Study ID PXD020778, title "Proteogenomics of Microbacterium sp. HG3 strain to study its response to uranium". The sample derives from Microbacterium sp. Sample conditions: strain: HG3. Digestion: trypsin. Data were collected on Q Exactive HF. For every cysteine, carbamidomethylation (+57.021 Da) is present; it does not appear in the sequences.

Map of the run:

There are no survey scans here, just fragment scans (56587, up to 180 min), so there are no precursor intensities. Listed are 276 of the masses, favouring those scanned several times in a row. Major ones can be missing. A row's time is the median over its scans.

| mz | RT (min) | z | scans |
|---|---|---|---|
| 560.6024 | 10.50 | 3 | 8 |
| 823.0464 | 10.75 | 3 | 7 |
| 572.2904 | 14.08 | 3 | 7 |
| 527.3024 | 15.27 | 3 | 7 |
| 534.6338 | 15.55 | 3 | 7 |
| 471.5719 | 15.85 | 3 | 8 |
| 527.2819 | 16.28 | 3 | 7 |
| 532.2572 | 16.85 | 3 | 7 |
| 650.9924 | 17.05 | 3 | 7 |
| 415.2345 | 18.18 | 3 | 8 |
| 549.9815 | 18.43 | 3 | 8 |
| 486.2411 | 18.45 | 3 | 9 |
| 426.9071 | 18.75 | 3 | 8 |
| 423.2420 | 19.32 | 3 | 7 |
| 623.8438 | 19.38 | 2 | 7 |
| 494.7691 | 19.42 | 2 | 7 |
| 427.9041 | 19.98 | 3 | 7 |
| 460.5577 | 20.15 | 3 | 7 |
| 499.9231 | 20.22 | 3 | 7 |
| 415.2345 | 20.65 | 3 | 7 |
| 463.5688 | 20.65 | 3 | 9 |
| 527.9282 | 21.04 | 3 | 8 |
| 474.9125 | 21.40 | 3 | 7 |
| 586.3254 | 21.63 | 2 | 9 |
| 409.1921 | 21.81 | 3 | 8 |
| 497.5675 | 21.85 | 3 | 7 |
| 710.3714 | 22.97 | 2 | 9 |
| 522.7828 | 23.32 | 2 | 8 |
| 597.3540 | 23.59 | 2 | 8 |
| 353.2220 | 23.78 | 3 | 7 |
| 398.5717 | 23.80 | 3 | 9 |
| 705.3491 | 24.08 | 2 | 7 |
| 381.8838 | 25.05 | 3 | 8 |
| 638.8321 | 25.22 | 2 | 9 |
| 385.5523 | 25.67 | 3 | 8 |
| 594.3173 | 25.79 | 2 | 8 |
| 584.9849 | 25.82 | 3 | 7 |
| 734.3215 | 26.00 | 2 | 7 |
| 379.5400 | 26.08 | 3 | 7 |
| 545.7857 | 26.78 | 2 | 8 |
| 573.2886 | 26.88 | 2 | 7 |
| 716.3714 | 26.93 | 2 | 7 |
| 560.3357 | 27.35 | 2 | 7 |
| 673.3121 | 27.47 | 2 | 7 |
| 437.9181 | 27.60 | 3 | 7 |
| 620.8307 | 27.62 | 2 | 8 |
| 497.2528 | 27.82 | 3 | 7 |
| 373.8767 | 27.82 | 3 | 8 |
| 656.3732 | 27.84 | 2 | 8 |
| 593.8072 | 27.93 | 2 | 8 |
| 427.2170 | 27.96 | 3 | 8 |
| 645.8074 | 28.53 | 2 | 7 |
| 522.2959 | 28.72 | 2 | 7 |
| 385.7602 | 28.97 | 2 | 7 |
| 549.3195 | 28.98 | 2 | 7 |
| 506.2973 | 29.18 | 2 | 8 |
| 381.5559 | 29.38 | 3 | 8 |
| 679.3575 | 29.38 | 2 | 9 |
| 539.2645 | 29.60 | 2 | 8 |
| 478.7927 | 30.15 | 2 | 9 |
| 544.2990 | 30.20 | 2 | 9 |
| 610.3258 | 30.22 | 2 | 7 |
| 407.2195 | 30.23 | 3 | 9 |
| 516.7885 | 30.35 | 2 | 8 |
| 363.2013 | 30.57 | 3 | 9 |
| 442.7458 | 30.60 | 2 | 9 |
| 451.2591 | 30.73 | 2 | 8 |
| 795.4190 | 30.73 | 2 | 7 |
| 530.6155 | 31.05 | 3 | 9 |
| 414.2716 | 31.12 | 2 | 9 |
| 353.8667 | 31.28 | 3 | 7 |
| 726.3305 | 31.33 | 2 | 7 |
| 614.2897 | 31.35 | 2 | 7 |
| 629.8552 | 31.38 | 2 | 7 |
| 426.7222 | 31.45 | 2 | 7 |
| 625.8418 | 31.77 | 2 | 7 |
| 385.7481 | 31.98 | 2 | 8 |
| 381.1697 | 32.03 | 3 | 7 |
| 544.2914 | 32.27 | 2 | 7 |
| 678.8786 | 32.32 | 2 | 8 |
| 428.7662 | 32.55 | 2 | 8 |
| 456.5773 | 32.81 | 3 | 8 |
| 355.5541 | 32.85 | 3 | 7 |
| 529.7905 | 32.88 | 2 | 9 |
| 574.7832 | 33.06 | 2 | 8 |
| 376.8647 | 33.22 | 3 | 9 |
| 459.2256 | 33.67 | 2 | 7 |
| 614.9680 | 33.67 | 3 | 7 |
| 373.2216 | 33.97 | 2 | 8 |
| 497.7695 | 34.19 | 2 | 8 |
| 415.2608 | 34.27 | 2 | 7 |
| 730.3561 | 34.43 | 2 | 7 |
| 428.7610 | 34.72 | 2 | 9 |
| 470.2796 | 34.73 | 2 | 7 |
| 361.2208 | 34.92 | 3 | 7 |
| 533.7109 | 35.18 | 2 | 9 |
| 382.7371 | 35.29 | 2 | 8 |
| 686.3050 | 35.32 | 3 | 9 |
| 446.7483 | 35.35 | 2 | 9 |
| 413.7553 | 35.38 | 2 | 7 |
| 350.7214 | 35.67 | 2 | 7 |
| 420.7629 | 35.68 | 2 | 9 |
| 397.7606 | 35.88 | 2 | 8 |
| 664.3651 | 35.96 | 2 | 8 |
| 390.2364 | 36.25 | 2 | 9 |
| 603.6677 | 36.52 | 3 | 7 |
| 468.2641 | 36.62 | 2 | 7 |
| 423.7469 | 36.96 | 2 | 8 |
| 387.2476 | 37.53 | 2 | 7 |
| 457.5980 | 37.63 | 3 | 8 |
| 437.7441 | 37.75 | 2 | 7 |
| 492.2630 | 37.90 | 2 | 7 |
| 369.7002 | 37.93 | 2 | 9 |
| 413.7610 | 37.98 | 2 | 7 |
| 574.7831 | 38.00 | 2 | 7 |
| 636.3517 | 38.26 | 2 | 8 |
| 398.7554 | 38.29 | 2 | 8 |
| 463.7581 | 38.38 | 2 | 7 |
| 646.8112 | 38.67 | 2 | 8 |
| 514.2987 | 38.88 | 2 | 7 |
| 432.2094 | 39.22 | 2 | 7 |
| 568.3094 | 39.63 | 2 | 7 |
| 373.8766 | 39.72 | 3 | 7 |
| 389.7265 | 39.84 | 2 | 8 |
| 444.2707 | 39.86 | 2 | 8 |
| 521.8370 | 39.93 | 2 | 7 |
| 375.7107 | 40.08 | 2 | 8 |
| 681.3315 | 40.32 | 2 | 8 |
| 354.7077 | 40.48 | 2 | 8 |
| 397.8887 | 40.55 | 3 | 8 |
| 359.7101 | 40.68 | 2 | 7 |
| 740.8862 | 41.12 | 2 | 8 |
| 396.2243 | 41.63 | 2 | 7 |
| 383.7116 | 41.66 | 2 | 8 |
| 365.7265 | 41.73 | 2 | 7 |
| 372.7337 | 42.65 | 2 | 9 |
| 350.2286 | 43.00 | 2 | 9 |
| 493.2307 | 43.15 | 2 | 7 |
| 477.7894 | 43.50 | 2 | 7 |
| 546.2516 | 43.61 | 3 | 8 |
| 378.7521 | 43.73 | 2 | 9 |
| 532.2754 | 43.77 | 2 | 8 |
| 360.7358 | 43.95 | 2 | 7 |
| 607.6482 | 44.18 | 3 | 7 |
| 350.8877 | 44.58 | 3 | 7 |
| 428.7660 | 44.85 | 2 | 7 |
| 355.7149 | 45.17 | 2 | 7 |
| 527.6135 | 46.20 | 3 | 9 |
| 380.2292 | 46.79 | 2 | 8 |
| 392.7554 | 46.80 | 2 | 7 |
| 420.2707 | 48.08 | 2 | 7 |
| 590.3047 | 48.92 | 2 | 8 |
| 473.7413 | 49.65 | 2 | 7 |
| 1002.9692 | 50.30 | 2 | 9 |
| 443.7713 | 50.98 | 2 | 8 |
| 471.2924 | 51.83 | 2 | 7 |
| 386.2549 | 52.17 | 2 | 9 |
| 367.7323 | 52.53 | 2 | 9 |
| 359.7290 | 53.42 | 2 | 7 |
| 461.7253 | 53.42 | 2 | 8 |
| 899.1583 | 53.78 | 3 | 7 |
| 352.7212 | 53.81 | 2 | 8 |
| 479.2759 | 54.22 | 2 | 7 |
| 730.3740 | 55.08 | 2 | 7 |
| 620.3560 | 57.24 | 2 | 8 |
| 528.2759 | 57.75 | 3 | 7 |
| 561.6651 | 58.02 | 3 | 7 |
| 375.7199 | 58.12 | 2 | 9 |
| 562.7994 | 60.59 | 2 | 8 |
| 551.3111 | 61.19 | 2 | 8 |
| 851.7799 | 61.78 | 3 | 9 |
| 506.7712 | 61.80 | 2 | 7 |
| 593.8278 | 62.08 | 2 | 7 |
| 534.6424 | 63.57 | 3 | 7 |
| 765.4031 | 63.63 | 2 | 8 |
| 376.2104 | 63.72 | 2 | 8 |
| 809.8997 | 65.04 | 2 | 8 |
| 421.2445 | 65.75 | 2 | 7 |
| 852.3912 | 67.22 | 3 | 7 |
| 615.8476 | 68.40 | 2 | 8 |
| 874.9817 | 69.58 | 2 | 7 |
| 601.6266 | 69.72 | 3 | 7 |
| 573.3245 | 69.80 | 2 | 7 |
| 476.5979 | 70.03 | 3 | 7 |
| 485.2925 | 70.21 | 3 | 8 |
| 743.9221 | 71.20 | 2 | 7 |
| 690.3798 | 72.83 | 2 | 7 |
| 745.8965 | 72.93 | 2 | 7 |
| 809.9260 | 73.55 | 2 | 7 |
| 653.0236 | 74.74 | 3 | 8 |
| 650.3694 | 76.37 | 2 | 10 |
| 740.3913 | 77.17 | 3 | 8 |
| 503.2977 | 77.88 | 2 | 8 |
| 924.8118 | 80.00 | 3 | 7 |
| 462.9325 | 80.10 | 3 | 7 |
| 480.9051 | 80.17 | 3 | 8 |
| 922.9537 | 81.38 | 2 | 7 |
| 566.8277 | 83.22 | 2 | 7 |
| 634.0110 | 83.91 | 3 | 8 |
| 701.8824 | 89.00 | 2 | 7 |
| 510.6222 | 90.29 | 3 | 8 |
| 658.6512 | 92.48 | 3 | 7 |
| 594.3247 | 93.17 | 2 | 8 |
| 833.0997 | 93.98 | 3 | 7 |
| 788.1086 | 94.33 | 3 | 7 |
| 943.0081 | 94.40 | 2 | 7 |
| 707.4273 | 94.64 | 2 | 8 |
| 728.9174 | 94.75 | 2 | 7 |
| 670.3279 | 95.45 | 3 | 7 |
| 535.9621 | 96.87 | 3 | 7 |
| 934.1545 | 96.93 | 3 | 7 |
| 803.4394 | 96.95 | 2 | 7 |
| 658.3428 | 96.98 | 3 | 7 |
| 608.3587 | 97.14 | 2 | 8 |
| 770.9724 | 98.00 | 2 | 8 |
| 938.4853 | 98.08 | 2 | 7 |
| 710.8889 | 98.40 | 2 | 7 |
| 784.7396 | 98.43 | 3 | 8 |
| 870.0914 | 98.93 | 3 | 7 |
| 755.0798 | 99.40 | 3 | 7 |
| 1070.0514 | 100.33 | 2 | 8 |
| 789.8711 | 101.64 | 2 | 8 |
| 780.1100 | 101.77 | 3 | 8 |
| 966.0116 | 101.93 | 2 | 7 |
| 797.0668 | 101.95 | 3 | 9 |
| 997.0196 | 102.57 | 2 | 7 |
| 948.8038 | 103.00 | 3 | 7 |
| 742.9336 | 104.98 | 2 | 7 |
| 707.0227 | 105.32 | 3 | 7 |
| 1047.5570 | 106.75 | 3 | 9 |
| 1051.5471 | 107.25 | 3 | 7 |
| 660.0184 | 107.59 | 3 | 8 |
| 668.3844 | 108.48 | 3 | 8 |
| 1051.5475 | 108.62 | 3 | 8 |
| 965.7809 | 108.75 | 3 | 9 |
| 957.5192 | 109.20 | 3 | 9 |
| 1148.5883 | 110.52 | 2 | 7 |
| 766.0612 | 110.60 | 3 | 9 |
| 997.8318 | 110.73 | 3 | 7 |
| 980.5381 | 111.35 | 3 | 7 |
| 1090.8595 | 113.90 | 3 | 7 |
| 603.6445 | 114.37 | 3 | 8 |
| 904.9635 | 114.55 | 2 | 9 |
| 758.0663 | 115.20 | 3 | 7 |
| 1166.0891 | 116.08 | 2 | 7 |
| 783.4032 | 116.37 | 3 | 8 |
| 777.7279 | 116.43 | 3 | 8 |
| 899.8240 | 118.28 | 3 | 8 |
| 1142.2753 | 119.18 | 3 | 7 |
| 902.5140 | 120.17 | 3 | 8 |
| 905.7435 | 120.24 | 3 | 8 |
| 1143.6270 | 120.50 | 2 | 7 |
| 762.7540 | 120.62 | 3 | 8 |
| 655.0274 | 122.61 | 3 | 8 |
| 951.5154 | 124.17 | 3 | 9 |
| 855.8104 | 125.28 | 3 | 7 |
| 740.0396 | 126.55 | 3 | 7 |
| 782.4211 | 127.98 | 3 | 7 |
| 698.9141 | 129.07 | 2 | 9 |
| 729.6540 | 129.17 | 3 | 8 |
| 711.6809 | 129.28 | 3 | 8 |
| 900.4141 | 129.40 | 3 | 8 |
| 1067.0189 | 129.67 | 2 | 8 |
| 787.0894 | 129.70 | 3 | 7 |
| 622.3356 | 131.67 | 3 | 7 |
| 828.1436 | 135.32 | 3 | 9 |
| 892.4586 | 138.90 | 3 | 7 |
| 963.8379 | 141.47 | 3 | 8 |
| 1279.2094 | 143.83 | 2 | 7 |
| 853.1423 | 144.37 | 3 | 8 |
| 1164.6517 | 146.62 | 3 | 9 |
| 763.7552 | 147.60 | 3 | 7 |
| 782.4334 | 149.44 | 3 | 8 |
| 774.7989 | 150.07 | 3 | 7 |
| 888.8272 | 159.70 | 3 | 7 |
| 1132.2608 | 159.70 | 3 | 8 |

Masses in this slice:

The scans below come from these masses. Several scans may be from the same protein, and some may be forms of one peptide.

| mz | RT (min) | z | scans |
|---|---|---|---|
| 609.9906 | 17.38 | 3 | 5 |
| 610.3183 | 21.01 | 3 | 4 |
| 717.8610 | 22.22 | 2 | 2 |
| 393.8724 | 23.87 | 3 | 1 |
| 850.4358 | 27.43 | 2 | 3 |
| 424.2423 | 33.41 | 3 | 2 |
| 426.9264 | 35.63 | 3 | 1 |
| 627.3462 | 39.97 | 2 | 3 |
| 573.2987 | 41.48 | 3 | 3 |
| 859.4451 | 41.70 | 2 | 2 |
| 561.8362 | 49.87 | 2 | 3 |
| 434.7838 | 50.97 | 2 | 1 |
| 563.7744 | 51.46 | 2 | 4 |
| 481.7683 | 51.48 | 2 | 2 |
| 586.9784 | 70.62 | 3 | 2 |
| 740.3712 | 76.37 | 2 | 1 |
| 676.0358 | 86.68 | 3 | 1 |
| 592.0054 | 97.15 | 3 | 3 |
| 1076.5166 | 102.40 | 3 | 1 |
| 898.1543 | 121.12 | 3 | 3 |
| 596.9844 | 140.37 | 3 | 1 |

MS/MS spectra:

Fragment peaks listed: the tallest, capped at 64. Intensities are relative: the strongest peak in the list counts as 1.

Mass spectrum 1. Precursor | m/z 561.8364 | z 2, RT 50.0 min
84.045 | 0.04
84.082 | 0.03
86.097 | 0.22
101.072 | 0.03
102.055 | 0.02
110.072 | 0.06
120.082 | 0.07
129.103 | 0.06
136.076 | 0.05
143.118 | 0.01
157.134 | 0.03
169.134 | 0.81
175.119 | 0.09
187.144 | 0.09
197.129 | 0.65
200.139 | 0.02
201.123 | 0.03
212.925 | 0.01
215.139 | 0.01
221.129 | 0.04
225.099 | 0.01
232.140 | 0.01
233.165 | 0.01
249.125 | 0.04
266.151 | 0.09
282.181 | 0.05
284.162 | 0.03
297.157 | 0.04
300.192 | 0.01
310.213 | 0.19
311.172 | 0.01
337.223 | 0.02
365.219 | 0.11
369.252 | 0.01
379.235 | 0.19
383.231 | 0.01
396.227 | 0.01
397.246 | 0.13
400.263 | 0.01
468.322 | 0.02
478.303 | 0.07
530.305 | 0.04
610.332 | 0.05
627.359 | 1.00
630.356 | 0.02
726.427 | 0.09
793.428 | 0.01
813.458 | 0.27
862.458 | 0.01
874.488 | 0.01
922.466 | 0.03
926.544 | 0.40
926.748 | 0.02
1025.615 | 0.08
Peak assignments: y7 627.359, a2 169.134, b2 197.129, y10 926.544, y9 813.458, immonium L/I 86.097, b3 310.213, b4-H2O 379.235, b4 397.246, y8 726.427, y1 175.119, SVP-H2O internal 266.151, y11 1025.615, b5-H2O 478.303, y7-NH3 610.332, VLS-H2O internal 282.181, y6 530.305, PGAA internal 297.157, SVP internal 284.162, LS internal 201.123, PGAAV internal 396.227, y2 232.140, a4 369.252, VLS internal 300.192
Interpretation: PVLSVPGAAVGR (prob. 99%)

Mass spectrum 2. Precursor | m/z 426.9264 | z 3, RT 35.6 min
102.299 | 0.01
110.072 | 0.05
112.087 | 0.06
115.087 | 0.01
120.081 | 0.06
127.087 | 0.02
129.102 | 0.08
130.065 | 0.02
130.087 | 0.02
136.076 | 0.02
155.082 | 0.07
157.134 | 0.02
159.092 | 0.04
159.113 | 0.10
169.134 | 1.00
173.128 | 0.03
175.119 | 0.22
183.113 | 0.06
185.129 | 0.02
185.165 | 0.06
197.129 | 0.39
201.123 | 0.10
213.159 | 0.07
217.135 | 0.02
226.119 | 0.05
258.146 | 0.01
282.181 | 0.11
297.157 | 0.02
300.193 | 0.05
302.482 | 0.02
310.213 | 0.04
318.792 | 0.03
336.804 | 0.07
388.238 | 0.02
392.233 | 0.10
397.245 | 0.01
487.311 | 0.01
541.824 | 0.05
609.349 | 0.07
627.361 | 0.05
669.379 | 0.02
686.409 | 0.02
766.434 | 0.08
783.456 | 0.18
Relative to scan 1, the neutral mass is about 156.10 Da heavier. Recurring here: that scan's b2, b3, b4 and y1. Shifted by that mass: that scan's y2 to 388.238 (y3 here), y6 to 686.409 (y7 here), y7 to 783.456 (y8 here).
Peak assignments: a2 169.134, b2 197.129, y1 175.119, y8 783.456, VLS-H2O internal 282.181, y8 2+ 392.233, LS internal 201.123, y8-NH3 766.434, VL internal 213.159, PG internal 155.082, immonium R-NH3 112.087, VL-CO internal 185.165, LS-H2O internal 183.113, y11 2+ 541.824, VLS internal 300.193, PGA internal 226.119, b3 310.213, LS-CO internal 173.128, PGAA internal 297.157, PG-CO internal 127.087, y7-NH3 669.379, y3 388.238, y7 686.409, b4 397.245, y4 487.311
Interpretation: PVLSVPGAAVGRR (prob. 99%)

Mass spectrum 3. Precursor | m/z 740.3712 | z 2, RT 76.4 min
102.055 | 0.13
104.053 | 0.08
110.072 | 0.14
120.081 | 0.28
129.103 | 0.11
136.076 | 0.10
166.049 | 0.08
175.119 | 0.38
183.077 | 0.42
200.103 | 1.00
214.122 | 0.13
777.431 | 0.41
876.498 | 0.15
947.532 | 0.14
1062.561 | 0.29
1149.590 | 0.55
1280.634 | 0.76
Peak assignments: b2 200.103, y11 1280.634, y10 1149.590, b2-NH3 183.077, y6 777.431, y1 175.119, y9 1062.561, immonium F 120.081, y7 876.498, y8 947.532, immonium E 102.055, immonium M 104.053
Interpretation: AQMSDAVNEFLVR (prob. 90%)

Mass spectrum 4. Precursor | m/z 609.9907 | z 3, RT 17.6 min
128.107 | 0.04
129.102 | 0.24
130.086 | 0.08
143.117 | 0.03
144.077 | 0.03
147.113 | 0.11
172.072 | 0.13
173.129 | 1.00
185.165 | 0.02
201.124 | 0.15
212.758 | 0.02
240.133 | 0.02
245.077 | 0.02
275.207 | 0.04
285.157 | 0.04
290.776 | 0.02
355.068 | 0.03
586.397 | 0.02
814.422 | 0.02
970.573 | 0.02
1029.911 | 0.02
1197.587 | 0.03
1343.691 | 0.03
Peak assignments: a2 173.129, y1-H2O 129.102, b2 201.124, NG internal 172.072, y1 147.113, y1-NH3 130.086, LNG internal 285.157, y2 275.207, y11 1343.691, NG-CO internal 144.077, y5 586.397, y8 970.573, y14 2+ 814.422, DE internal 245.077
Interpretation: SLNGIDEENNRPTLKK (prob. 90%)

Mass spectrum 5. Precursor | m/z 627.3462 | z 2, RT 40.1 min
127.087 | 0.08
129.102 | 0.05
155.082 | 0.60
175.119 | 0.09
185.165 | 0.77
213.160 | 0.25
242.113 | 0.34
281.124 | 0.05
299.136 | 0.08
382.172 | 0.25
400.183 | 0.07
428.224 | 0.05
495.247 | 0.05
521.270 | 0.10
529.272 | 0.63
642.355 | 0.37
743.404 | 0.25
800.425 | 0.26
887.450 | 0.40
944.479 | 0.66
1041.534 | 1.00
Peak assignments: y11 1041.534, a2 185.165, y10 944.479, y5 529.272, PG internal 155.082, y9 887.450, y6 642.355, PGS internal 242.113, y8 800.425, b2 213.160, y7 743.404, y11 2+ 521.270, y1 175.119, PGSG internal 299.136, PG-CO internal 127.087, PGSGT internal 400.183, y4 428.224
Interpretation: IVPGSGTITVN[-17.0265]GR (prob. 60%); else LVPGSGTITVN[-17.0265]GR (prob. 15%); else something else (prob. 25%)

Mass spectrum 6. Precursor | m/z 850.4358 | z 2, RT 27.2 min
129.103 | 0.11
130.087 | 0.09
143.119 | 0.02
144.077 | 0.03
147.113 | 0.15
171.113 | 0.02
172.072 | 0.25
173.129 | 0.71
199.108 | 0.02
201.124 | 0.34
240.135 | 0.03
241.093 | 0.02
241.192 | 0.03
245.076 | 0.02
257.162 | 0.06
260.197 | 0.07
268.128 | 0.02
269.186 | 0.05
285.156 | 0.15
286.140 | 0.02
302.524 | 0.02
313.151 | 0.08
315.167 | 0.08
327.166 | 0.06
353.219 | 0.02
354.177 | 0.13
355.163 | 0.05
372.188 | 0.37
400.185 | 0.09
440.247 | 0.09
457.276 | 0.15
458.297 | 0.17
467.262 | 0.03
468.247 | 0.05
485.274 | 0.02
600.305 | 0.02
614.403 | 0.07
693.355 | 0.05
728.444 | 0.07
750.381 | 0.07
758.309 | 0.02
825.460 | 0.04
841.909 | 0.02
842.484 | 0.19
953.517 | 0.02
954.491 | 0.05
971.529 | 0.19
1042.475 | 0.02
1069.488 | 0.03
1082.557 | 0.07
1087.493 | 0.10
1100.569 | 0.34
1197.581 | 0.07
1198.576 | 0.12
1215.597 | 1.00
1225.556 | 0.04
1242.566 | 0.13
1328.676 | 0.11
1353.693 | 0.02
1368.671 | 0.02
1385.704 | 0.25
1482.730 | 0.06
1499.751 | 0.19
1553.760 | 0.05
Against scan 4, the neutral mass is about 128.09 Da lighter. Recurring here: that scan's b2 and y1. Moved by the same mass, divided by the ion's charge: scan 4's y5 to 458.297 (y4 here), y8 to 842.484 (y7 here), y11 to 1215.597 (y10 here), y14 2+ to 750.381 (y13 2+ here).
Peak assignments: y10 1215.597, a2 173.129, b4 372.188, y9 1100.569, b2 201.124, NG internal 172.072, y12 1385.704, y13 1499.751, y8 971.529, y7 842.484, y4 458.297, a5 457.276, LNG internal 285.156, y1 147.113, b4-H2O 354.177, b11 1242.566, y10-NH3 1198.576, y11 1328.676, y1-H2O 129.103, NGID internal 400.185, y1-NH3 130.087, b3 315.167, y2 260.197, y5 614.403, y13 2+ 750.381, y6 728.444, y10-H2O 1197.581, y9-H2O 1082.557, y13-NH3 1482.730, b4-NH3 355.163, b5-NH3 468.247, y12 2+ 693.355, b14 1553.760, y7-NH3 825.460, b11-NH3 1225.556, NG-CO internal 144.077, b5-H2O 467.262, b5 485.274, GI-CO internal 143.119, PT internal 199.108, DE internal 245.076, b6 600.305, y12-NH3 1368.671, GID internal 286.140, GI internal 171.113, y8-H2O 953.517
Interpretation: SLNGIDEENNRPTLK (prob. 99%)

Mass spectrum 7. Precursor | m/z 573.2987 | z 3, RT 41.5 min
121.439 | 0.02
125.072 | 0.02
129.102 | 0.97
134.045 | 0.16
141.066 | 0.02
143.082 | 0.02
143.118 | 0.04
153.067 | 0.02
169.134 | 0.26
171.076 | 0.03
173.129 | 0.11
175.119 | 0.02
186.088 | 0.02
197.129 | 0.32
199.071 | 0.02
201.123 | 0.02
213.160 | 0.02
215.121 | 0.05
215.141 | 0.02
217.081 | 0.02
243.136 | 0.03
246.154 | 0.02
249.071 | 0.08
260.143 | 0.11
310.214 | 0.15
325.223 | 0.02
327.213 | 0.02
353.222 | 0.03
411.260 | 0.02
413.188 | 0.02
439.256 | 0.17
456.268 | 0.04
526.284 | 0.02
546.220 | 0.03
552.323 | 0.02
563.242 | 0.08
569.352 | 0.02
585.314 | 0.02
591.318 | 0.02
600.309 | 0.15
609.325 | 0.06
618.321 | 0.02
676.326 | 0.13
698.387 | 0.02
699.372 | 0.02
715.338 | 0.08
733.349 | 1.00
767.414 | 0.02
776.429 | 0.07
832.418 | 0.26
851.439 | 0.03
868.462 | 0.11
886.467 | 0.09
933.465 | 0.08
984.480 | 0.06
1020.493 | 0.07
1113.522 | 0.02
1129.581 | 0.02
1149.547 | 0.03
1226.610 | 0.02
Peak assignments: y7 733.349, PV internal 197.129, y8 832.418, PV-CO internal 169.134, PVIE internal 439.256, y1 134.045, PVI internal 310.214, y6 676.326, b8-H2O 868.462, b2 260.143, TV-CO internal 173.129, b8 886.467, y5 563.242, y9 933.465, y2 249.071, y7-H2O 715.338, y10 1020.493, b4 456.268, y11 1149.547, IE internal 243.136, y5-NH3 546.220, ES-H2O internal 199.071, IE-CO internal 215.141, b6 698.387, KPV internal 325.223, b7-H2O 767.414, TV internal 201.123, GIR internal 327.213, PVIES internal 526.284, b5 569.352, b5-NH3 552.323, ES internal 217.081, VI internal 213.160
Interpretation: MKPVIESTVGIRGTDD (prob. 98%)

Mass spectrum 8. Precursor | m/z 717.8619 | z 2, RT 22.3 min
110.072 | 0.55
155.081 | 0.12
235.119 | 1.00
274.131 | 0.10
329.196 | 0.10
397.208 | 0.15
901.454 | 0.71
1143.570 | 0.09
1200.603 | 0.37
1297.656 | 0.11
Peak assignments: b2 235.119, y8 901.454, immonium H 110.072, y11 1200.603, PGLE internal 397.208, PG internal 155.081, y12 1297.656, b3-H2O 274.131, y3 329.196, y10 1143.570
Interpretation: HPGLEPSPYQPGR (prob. 90%)

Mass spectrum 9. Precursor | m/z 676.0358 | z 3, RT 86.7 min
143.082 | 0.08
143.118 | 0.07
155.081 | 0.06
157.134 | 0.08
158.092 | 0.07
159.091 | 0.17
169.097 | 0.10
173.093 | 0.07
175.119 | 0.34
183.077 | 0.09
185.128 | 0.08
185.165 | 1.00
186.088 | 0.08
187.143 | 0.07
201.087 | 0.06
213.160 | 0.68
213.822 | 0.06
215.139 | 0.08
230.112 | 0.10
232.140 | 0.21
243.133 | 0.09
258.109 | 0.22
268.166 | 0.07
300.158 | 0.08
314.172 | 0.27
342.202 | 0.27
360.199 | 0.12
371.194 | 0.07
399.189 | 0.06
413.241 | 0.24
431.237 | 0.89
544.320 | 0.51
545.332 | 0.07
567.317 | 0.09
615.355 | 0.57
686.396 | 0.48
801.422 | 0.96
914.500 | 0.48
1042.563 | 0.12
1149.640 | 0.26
Peak assignments: a2 185.165, y8 801.422, y4 431.237, b2 213.160, y6 615.355, y5 544.320, y7 686.396, y9 914.500, y1 175.119, b3 342.202, LEA internal 314.172, b4 413.241, DAA internal 258.109, y2 232.140, y10 1042.563, y3 360.199, TQ internal 230.112, LE internal 243.133, EA-H2O internal 183.077, AL-CO internal 157.134, AL internal 185.128, LT internal 215.139, AN internal 186.088, AA internal 143.082, IDA internal 300.158, IDAA internal 371.194, y1-NH3 158.092, LT-CO internal 187.143, TA internal 173.093, EA internal 201.087, TA-H2O internal 155.081
Interpretation: VLEALTAANTQIDAAIAQGR (prob. 99%)

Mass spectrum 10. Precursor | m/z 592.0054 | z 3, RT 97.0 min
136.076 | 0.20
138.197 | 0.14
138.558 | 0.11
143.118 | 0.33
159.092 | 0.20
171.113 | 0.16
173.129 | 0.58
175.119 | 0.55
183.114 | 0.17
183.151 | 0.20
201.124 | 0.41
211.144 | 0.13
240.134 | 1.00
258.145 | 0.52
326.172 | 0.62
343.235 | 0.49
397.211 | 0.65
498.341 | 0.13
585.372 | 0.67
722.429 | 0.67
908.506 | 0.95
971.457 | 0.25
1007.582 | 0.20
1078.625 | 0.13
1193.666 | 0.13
Peak assignments: b3-H2O 240.134, y7 908.506, y6 722.429, y5 585.372, PLDA internal 397.211, PLD internal 326.172, a2 173.129, y1 175.119, b3 258.145, b2 201.124, GL-CO internal 143.118, immonium W 159.092, y8 1007.582, LP-CO internal 183.151, b2-H2O 183.114, GL internal 171.113, y9 1078.625, y4 498.341, LP internal 211.144
Interpretation: LSGLPLDAVWHSPLLR (prob. 99%)

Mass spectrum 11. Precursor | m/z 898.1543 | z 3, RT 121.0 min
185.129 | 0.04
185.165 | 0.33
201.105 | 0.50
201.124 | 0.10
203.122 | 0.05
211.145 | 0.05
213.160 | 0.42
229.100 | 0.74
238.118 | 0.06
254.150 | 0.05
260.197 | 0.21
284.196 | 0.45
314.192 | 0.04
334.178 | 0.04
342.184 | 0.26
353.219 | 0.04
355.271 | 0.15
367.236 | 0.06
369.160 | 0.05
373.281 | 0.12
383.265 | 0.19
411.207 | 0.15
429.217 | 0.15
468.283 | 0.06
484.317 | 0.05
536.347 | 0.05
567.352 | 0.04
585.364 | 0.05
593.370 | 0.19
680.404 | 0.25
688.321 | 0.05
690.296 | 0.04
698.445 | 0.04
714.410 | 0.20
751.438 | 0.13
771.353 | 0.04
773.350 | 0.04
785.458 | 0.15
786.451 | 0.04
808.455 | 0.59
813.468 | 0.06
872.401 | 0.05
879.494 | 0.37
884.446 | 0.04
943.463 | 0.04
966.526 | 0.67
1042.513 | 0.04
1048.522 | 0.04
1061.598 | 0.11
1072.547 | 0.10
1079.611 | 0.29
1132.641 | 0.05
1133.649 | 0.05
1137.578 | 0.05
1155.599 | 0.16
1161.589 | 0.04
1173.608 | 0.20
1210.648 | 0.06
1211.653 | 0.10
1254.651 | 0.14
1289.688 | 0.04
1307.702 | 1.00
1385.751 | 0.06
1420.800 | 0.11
Peak assignments: y13 1307.702, PM internal 229.100, y10 966.526, y8 808.455, PM-CO internal 201.105, b3 284.196, b2 213.160, y9 879.494, a2 185.165, y11 1079.611, LPM internal 342.184, y6 680.404, y2 260.197, b12 1173.608, b4 383.265, y5 593.370, y23 2+ 1155.599, PMLS internal 429.217, y3-H2O 355.271, b13-H2O 1254.651, y7 751.438, y3 373.281, y14 1420.800, y11-H2O 1061.598, b11 1072.547, VT internal 201.124, y12 1210.648, b8 813.468, b14 1385.751, b6 585.364, LP internal 211.145, b5 484.317, y4 536.347, LA internal 185.129, b6-H2O 567.352, GYL internal 334.178, y13-H2O 1289.688, b7 698.445
Interpretation: VLAVTTLDGSDTVLPMLSAGASGYLLK (prob. 99%)

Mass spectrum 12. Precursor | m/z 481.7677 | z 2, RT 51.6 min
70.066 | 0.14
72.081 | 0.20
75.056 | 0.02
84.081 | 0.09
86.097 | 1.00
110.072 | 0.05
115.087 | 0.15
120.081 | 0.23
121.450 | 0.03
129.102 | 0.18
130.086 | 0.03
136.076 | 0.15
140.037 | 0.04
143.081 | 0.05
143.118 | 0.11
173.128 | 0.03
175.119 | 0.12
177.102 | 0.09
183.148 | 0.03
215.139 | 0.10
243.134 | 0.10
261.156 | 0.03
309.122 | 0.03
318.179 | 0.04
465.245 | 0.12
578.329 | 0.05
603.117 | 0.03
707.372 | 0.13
Peak assignments: immonium L/I 86.097, immonium F 120.081, y1-H2O 129.102, a2 115.087, y6 707.372, y4 465.245, IE internal 243.134, IE-CO internal 215.139, immonium K-NH3 84.081, y5 578.329, b2 143.081, y3 318.179, y2 261.156, y1-NH3 130.086
Interpretation: AAIEIFGNK (prob. 90%); else AALELFGNK (prob. 10%)

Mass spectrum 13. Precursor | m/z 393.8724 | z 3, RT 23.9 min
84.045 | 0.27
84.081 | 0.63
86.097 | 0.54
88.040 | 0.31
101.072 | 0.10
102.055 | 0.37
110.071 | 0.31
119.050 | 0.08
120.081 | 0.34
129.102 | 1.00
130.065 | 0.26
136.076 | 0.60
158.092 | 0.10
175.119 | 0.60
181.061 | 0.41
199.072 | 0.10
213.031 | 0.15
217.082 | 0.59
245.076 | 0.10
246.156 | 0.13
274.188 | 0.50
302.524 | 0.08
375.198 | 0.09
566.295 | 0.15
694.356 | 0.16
Peak assignments: immonium K-NH3 84.081, immonium Y 136.076, y1 175.119, a2 217.082, immonium L/I 86.097, y2 274.188, immonium E 102.055, a1 88.040, immonium E-H2O 84.045, y5 694.356, y4 566.295, b2 245.076, immonium Q 101.072, y1-NH3 158.092
Interpretation: DELKQYEVR (prob. 90%)

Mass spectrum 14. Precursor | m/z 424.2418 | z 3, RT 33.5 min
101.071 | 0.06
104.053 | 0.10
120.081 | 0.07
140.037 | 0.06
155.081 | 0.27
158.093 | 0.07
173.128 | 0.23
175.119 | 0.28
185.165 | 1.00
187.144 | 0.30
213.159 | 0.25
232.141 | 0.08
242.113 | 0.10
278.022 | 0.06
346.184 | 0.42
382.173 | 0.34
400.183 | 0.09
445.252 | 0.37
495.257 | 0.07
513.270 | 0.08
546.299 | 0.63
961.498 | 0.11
Peak assignments: a2 185.165, y5 546.299, y3 346.184, y4 445.252, y1 175.119, PG internal 155.081, b2 213.159, y10 961.498, PGS internal 242.113, PGSGT internal 400.183, PGSGTI internal 513.270, y2 232.141, y1-NH3 158.093
Interpretation: IVPGSGTITVNGR (prob. 70%); else LVPGSGTITVNGR (prob. 30%)

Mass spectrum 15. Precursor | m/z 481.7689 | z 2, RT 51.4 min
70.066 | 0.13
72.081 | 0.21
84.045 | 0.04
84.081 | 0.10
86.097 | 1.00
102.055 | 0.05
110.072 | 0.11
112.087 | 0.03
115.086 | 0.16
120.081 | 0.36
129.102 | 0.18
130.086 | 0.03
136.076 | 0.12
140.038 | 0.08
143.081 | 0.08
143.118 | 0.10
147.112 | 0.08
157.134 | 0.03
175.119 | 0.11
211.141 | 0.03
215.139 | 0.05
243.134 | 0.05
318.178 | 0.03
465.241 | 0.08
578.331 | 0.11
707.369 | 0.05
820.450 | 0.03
The same precursor as scan 12 and at about the same time. The peaks in common include that scan's b2, y3, y4, y5 and y6.
Peak assignments: immonium L/I 86.097, immonium F 120.081, y1-H2O 129.102, a2 115.086, y5 578.331, immonium K-NH3 84.081, y4 465.241, y1 147.112, b2 143.081, IE internal 243.134, y6 707.369, immonium E 102.055, IE-CO internal 215.139, immonium E-H2O 84.045, y3 318.178, y1-NH3 130.086, y7 820.450
Interpretation: AAIEIFGNK (prob. 90%); else AALELFGNK (prob. 10%)

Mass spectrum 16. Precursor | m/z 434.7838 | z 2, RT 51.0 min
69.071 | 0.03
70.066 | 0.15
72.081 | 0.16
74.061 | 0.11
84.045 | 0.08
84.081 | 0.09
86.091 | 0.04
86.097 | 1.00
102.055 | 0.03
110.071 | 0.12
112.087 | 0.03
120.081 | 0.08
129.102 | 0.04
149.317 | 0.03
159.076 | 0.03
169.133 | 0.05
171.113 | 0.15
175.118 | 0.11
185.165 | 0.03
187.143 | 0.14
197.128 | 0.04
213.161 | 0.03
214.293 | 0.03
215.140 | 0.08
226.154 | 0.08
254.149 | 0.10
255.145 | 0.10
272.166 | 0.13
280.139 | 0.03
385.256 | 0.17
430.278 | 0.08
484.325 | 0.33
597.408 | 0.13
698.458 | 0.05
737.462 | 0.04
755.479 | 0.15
Peak assignments: immonium L/I 86.097, y4 484.325, y3 385.256, immonium V 72.081, immonium P 70.066, b2 171.113, y7 755.479, TL-CO internal 187.143, y1 175.118, immonium T 74.061, b3-H2O 254.149, y2-NH3 255.145, TL internal 215.140, y6 698.458, y7-H2O 737.462, TL-H2O internal 197.128, LV-CO internal 185.165, GT internal 159.076, LV internal 213.161, immonium R-NH3 112.087
Interpretation: IGTLVLPR (prob. 99%)

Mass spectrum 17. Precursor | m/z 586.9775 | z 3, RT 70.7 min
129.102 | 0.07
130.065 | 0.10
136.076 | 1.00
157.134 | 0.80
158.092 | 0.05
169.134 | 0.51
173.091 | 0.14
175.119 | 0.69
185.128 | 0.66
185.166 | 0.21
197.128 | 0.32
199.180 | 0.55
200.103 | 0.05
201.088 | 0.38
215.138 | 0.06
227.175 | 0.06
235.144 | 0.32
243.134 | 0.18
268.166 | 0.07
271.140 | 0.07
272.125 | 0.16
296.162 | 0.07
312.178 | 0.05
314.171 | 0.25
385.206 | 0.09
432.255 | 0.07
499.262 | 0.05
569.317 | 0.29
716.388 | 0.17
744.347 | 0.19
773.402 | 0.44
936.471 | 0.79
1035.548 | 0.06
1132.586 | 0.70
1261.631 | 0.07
Peak assignments: immonium Y 136.076, a2 157.134, y8 936.471, y10 1132.586, y1 175.119, b2 185.128, PV-CO internal 169.134, y7 773.402, AE internal 201.088, PV internal 197.128, y5 569.317, b3 314.171, LE internal 243.134, y6 716.388, AEA internal 272.125, AE-CO internal 173.091, b4 385.206, b3-H2O 296.162, y11 1261.631, y9 1035.548, LE-CO internal 215.138, y1-NH3 158.092, y2 312.178
Interpretation: LAEALEPVYGFGSLHR (prob. 99%)

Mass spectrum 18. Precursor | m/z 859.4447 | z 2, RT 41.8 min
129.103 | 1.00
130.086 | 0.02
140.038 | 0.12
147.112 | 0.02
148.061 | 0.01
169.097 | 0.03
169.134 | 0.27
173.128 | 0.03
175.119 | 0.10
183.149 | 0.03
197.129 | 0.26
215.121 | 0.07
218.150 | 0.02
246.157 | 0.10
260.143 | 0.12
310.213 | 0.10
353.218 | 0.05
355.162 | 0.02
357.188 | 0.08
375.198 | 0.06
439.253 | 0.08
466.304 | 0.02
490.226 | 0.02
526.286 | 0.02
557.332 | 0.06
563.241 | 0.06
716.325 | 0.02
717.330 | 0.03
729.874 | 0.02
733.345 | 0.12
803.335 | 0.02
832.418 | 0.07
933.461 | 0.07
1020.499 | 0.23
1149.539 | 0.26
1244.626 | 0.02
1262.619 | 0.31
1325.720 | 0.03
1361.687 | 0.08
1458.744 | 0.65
The same neutral mass as scan 7, at another charge and at about the same time. The peaks in common include that scan's b2, y5, y7, y8, y9, y10 and y11.
Peak assignments: y14 1458.744, y12 1262.619, PV-CO internal 169.134, y11 1149.539, PV internal 197.129, y10 1020.499, b2 260.143, y7 733.345, PVI internal 310.213, y13 1361.687, PVIE internal 439.253, y9 933.461, y8 832.418, y5 563.241, y7-NH3 716.325, PVIES internal 526.286, y14 2+ 729.874
Interpretation: MKPVIESTVGIRGTDD (prob. 99%)

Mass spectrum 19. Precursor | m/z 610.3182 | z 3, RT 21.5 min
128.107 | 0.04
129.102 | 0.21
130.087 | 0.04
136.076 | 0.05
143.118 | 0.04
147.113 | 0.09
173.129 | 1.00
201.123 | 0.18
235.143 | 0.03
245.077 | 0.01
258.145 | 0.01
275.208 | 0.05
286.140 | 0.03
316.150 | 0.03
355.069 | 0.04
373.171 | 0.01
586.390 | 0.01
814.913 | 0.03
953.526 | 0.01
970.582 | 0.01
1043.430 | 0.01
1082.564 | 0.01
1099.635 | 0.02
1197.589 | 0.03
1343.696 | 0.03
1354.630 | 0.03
Against scan 4, the neutral mass is about 0.98 Da heavier. Recurring here: that scan's b2, y1, y2, y5, y8 and y11. Moved by the same mass, divided by the ion's charge: scan 4's y14 2+ to 814.913.
Peak assignments: a2 173.129, y1-H2O 129.102, b2 201.123, y1 147.113, y2 275.208, y1-NH3 130.087, b3 316.150, LN[+0.9840]G internal 286.140, y11 1343.696, y14 2+ 814.913, y9 1099.635, DE internal 245.077, y5 586.390, b4 373.171, y8 970.582
Interpretation: SLN[+0.9840]GIDEENNRPTLKK (prob. 99%)

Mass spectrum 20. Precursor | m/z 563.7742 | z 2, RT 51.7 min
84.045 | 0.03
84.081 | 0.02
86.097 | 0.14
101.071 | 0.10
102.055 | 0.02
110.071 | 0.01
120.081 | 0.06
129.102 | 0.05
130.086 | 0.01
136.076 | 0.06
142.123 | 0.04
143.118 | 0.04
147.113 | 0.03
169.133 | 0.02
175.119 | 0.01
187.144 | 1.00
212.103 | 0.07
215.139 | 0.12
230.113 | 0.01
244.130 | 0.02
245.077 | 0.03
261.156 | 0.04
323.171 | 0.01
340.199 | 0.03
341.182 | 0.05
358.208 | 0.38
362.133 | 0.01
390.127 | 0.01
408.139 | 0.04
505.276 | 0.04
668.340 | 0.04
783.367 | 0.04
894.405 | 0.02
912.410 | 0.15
Peak assignments: a2 187.144, y3 358.208, y7 912.410, immonium L/I 86.097, b2 215.139, PN internal 212.103, immonium Y 136.076, immonium F 120.081, y1-H2O 129.102, y3-NH3 341.182, y5 668.340, y6 783.367, y4 505.276, EDY internal 408.139, y2 261.156, y1 147.113, y3-H2O 340.199, ED internal 245.077, immonium E-H2O 84.045, y7-H2O 894.405, immonium K-NH3 84.081, immonium E 102.055, y2-NH3 244.130, y1-NH3 130.086, EDY-H2O internal 390.127
Interpretation: TIEDYFPNK (prob. 99%)

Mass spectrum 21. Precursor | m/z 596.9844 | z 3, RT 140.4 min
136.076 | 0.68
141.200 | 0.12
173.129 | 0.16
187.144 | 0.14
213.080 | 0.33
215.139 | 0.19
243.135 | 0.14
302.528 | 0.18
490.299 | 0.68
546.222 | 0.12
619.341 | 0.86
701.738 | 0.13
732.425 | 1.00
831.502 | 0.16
Peak assignments: y6 732.425, y5 619.341, immonium Y 136.076, EI-CO internal 215.139, EI internal 243.135
Interpretation: [-17.0265]-QVEINVDYILMLVEK (prob. 35%); else something else (prob. 65%)

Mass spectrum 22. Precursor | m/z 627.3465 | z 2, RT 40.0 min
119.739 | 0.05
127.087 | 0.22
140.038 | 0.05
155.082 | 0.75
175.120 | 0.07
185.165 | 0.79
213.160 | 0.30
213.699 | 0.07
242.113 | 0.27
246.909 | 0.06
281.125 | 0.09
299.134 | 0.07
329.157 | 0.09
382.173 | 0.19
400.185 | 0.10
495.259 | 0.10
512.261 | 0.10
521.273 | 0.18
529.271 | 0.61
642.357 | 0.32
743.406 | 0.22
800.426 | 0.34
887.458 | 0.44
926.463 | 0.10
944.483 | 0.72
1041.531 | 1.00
Peak assignments: y11 1041.531, a2 185.165, PG internal 155.082, y10 944.483, y5 529.271, y9 887.458, y8 800.426, y6 642.357, b2 213.160, PGS internal 242.113, y7 743.406, PG-CO internal 127.087, y11 2+ 521.273, PGSGT internal 400.185, y10-H2O 926.463, y11-H2O 2+ 512.261, y3 329.157, PGSG internal 299.134, y1 175.120
Interpretation: IVPGSGTITVN[-17.0265]GR (prob. 60%); else LVPGSGTITVN[-17.0265]GR (prob. 15%); else something else (prob. 25%)

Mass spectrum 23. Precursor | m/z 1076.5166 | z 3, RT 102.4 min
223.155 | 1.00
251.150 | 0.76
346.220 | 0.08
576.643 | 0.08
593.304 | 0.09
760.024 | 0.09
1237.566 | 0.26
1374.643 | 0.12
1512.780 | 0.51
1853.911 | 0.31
Peak assignments: a2 223.155, b2 251.150, y13 1512.780, y16 1853.911, b10 1237.566, b11 1374.643, b5 593.304, b3-H2O 346.220
Interpretation: HIINDQGSWWHPEDPSEEAIVELLQER (prob. 60%); else something else (prob. 40%)

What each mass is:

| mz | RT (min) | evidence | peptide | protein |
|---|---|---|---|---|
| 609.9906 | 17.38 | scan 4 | SLNGIDEENNRPTLKK | rpsI |
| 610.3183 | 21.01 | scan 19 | SLN[+0.9840]GIDEENNRPTLKK | rpsI |
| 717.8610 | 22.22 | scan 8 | HPGLEPSPYQPGR | lgt |
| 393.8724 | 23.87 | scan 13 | DELKQYEVR | - |
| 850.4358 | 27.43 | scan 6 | SLNGIDEENNRPTLK | rpsI |
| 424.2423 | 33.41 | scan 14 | IVPGSGTITVNGR (I or L uncertain) | rpsI |
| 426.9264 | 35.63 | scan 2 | PVLSVPGAAVGRR | rpsI |
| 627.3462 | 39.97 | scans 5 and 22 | IVPGSGTITVN[-17.0265]GR (uncertain) | rpsI, if the peptide is right |
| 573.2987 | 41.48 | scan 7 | MKPVIESTVGIRGTDD | - |
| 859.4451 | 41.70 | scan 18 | MKPVIESTVGIRGTDD | - |
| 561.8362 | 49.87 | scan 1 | PVLSVPGAAVGR | rpsI |
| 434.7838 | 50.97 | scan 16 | IGTLVLPR | - |
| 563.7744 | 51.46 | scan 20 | TIEDYFPNK | rpsI |
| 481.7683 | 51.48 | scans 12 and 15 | AAIEIFGNK | Type I restriction endonuclease subunit R (A0ACD4B692) |
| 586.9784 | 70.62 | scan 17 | LAEALEPVYGFGSLHR | - |
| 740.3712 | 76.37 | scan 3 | AQMSDAVNEFLVR | Histidine phosphatase family protein (A0ACD4B1V2) |
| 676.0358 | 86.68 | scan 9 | VLEALTAANTQIDAAIAQGR | - |
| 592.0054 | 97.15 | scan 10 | LSGLPLDAVWHSPLLR | Histidine phosphatase family protein (A0ACD4B1V2) |
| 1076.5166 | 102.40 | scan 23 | HIINDQGSWWHPEDPSEEAIVELLQER (uncertain) | - |
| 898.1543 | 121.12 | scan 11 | VLAVTTLDGSDTVLPMLSAGASGYLLK | DNA-binding response regulator (A0A4Y4B8N9) |
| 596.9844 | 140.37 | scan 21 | [-17.0265]-QVEINVDYILMLVEK (only a guess) | Type I restriction endonuclease subunit R (A0ACD4B692), if the peptide is right |

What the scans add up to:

- Scans 1, 2, 4, 6, 14, 19 and 20: 6 peptides of 30S ribosomal protein S9 (rpsI, A0ACD4B938, Microbacterium maritypicum). These scans cover residues 30-42, 51-72 and 116-131 of its 161 residues. Scans 5 and 22 may belong here too.
- Scans 3 and 10: 2 peptides of Histidine phosphatase family protein (NMQ05_10355, A0ACD4B1V2, Microbacterium maritypicum). These scans cover residues 40-55 and 111-123 of its 200 residues.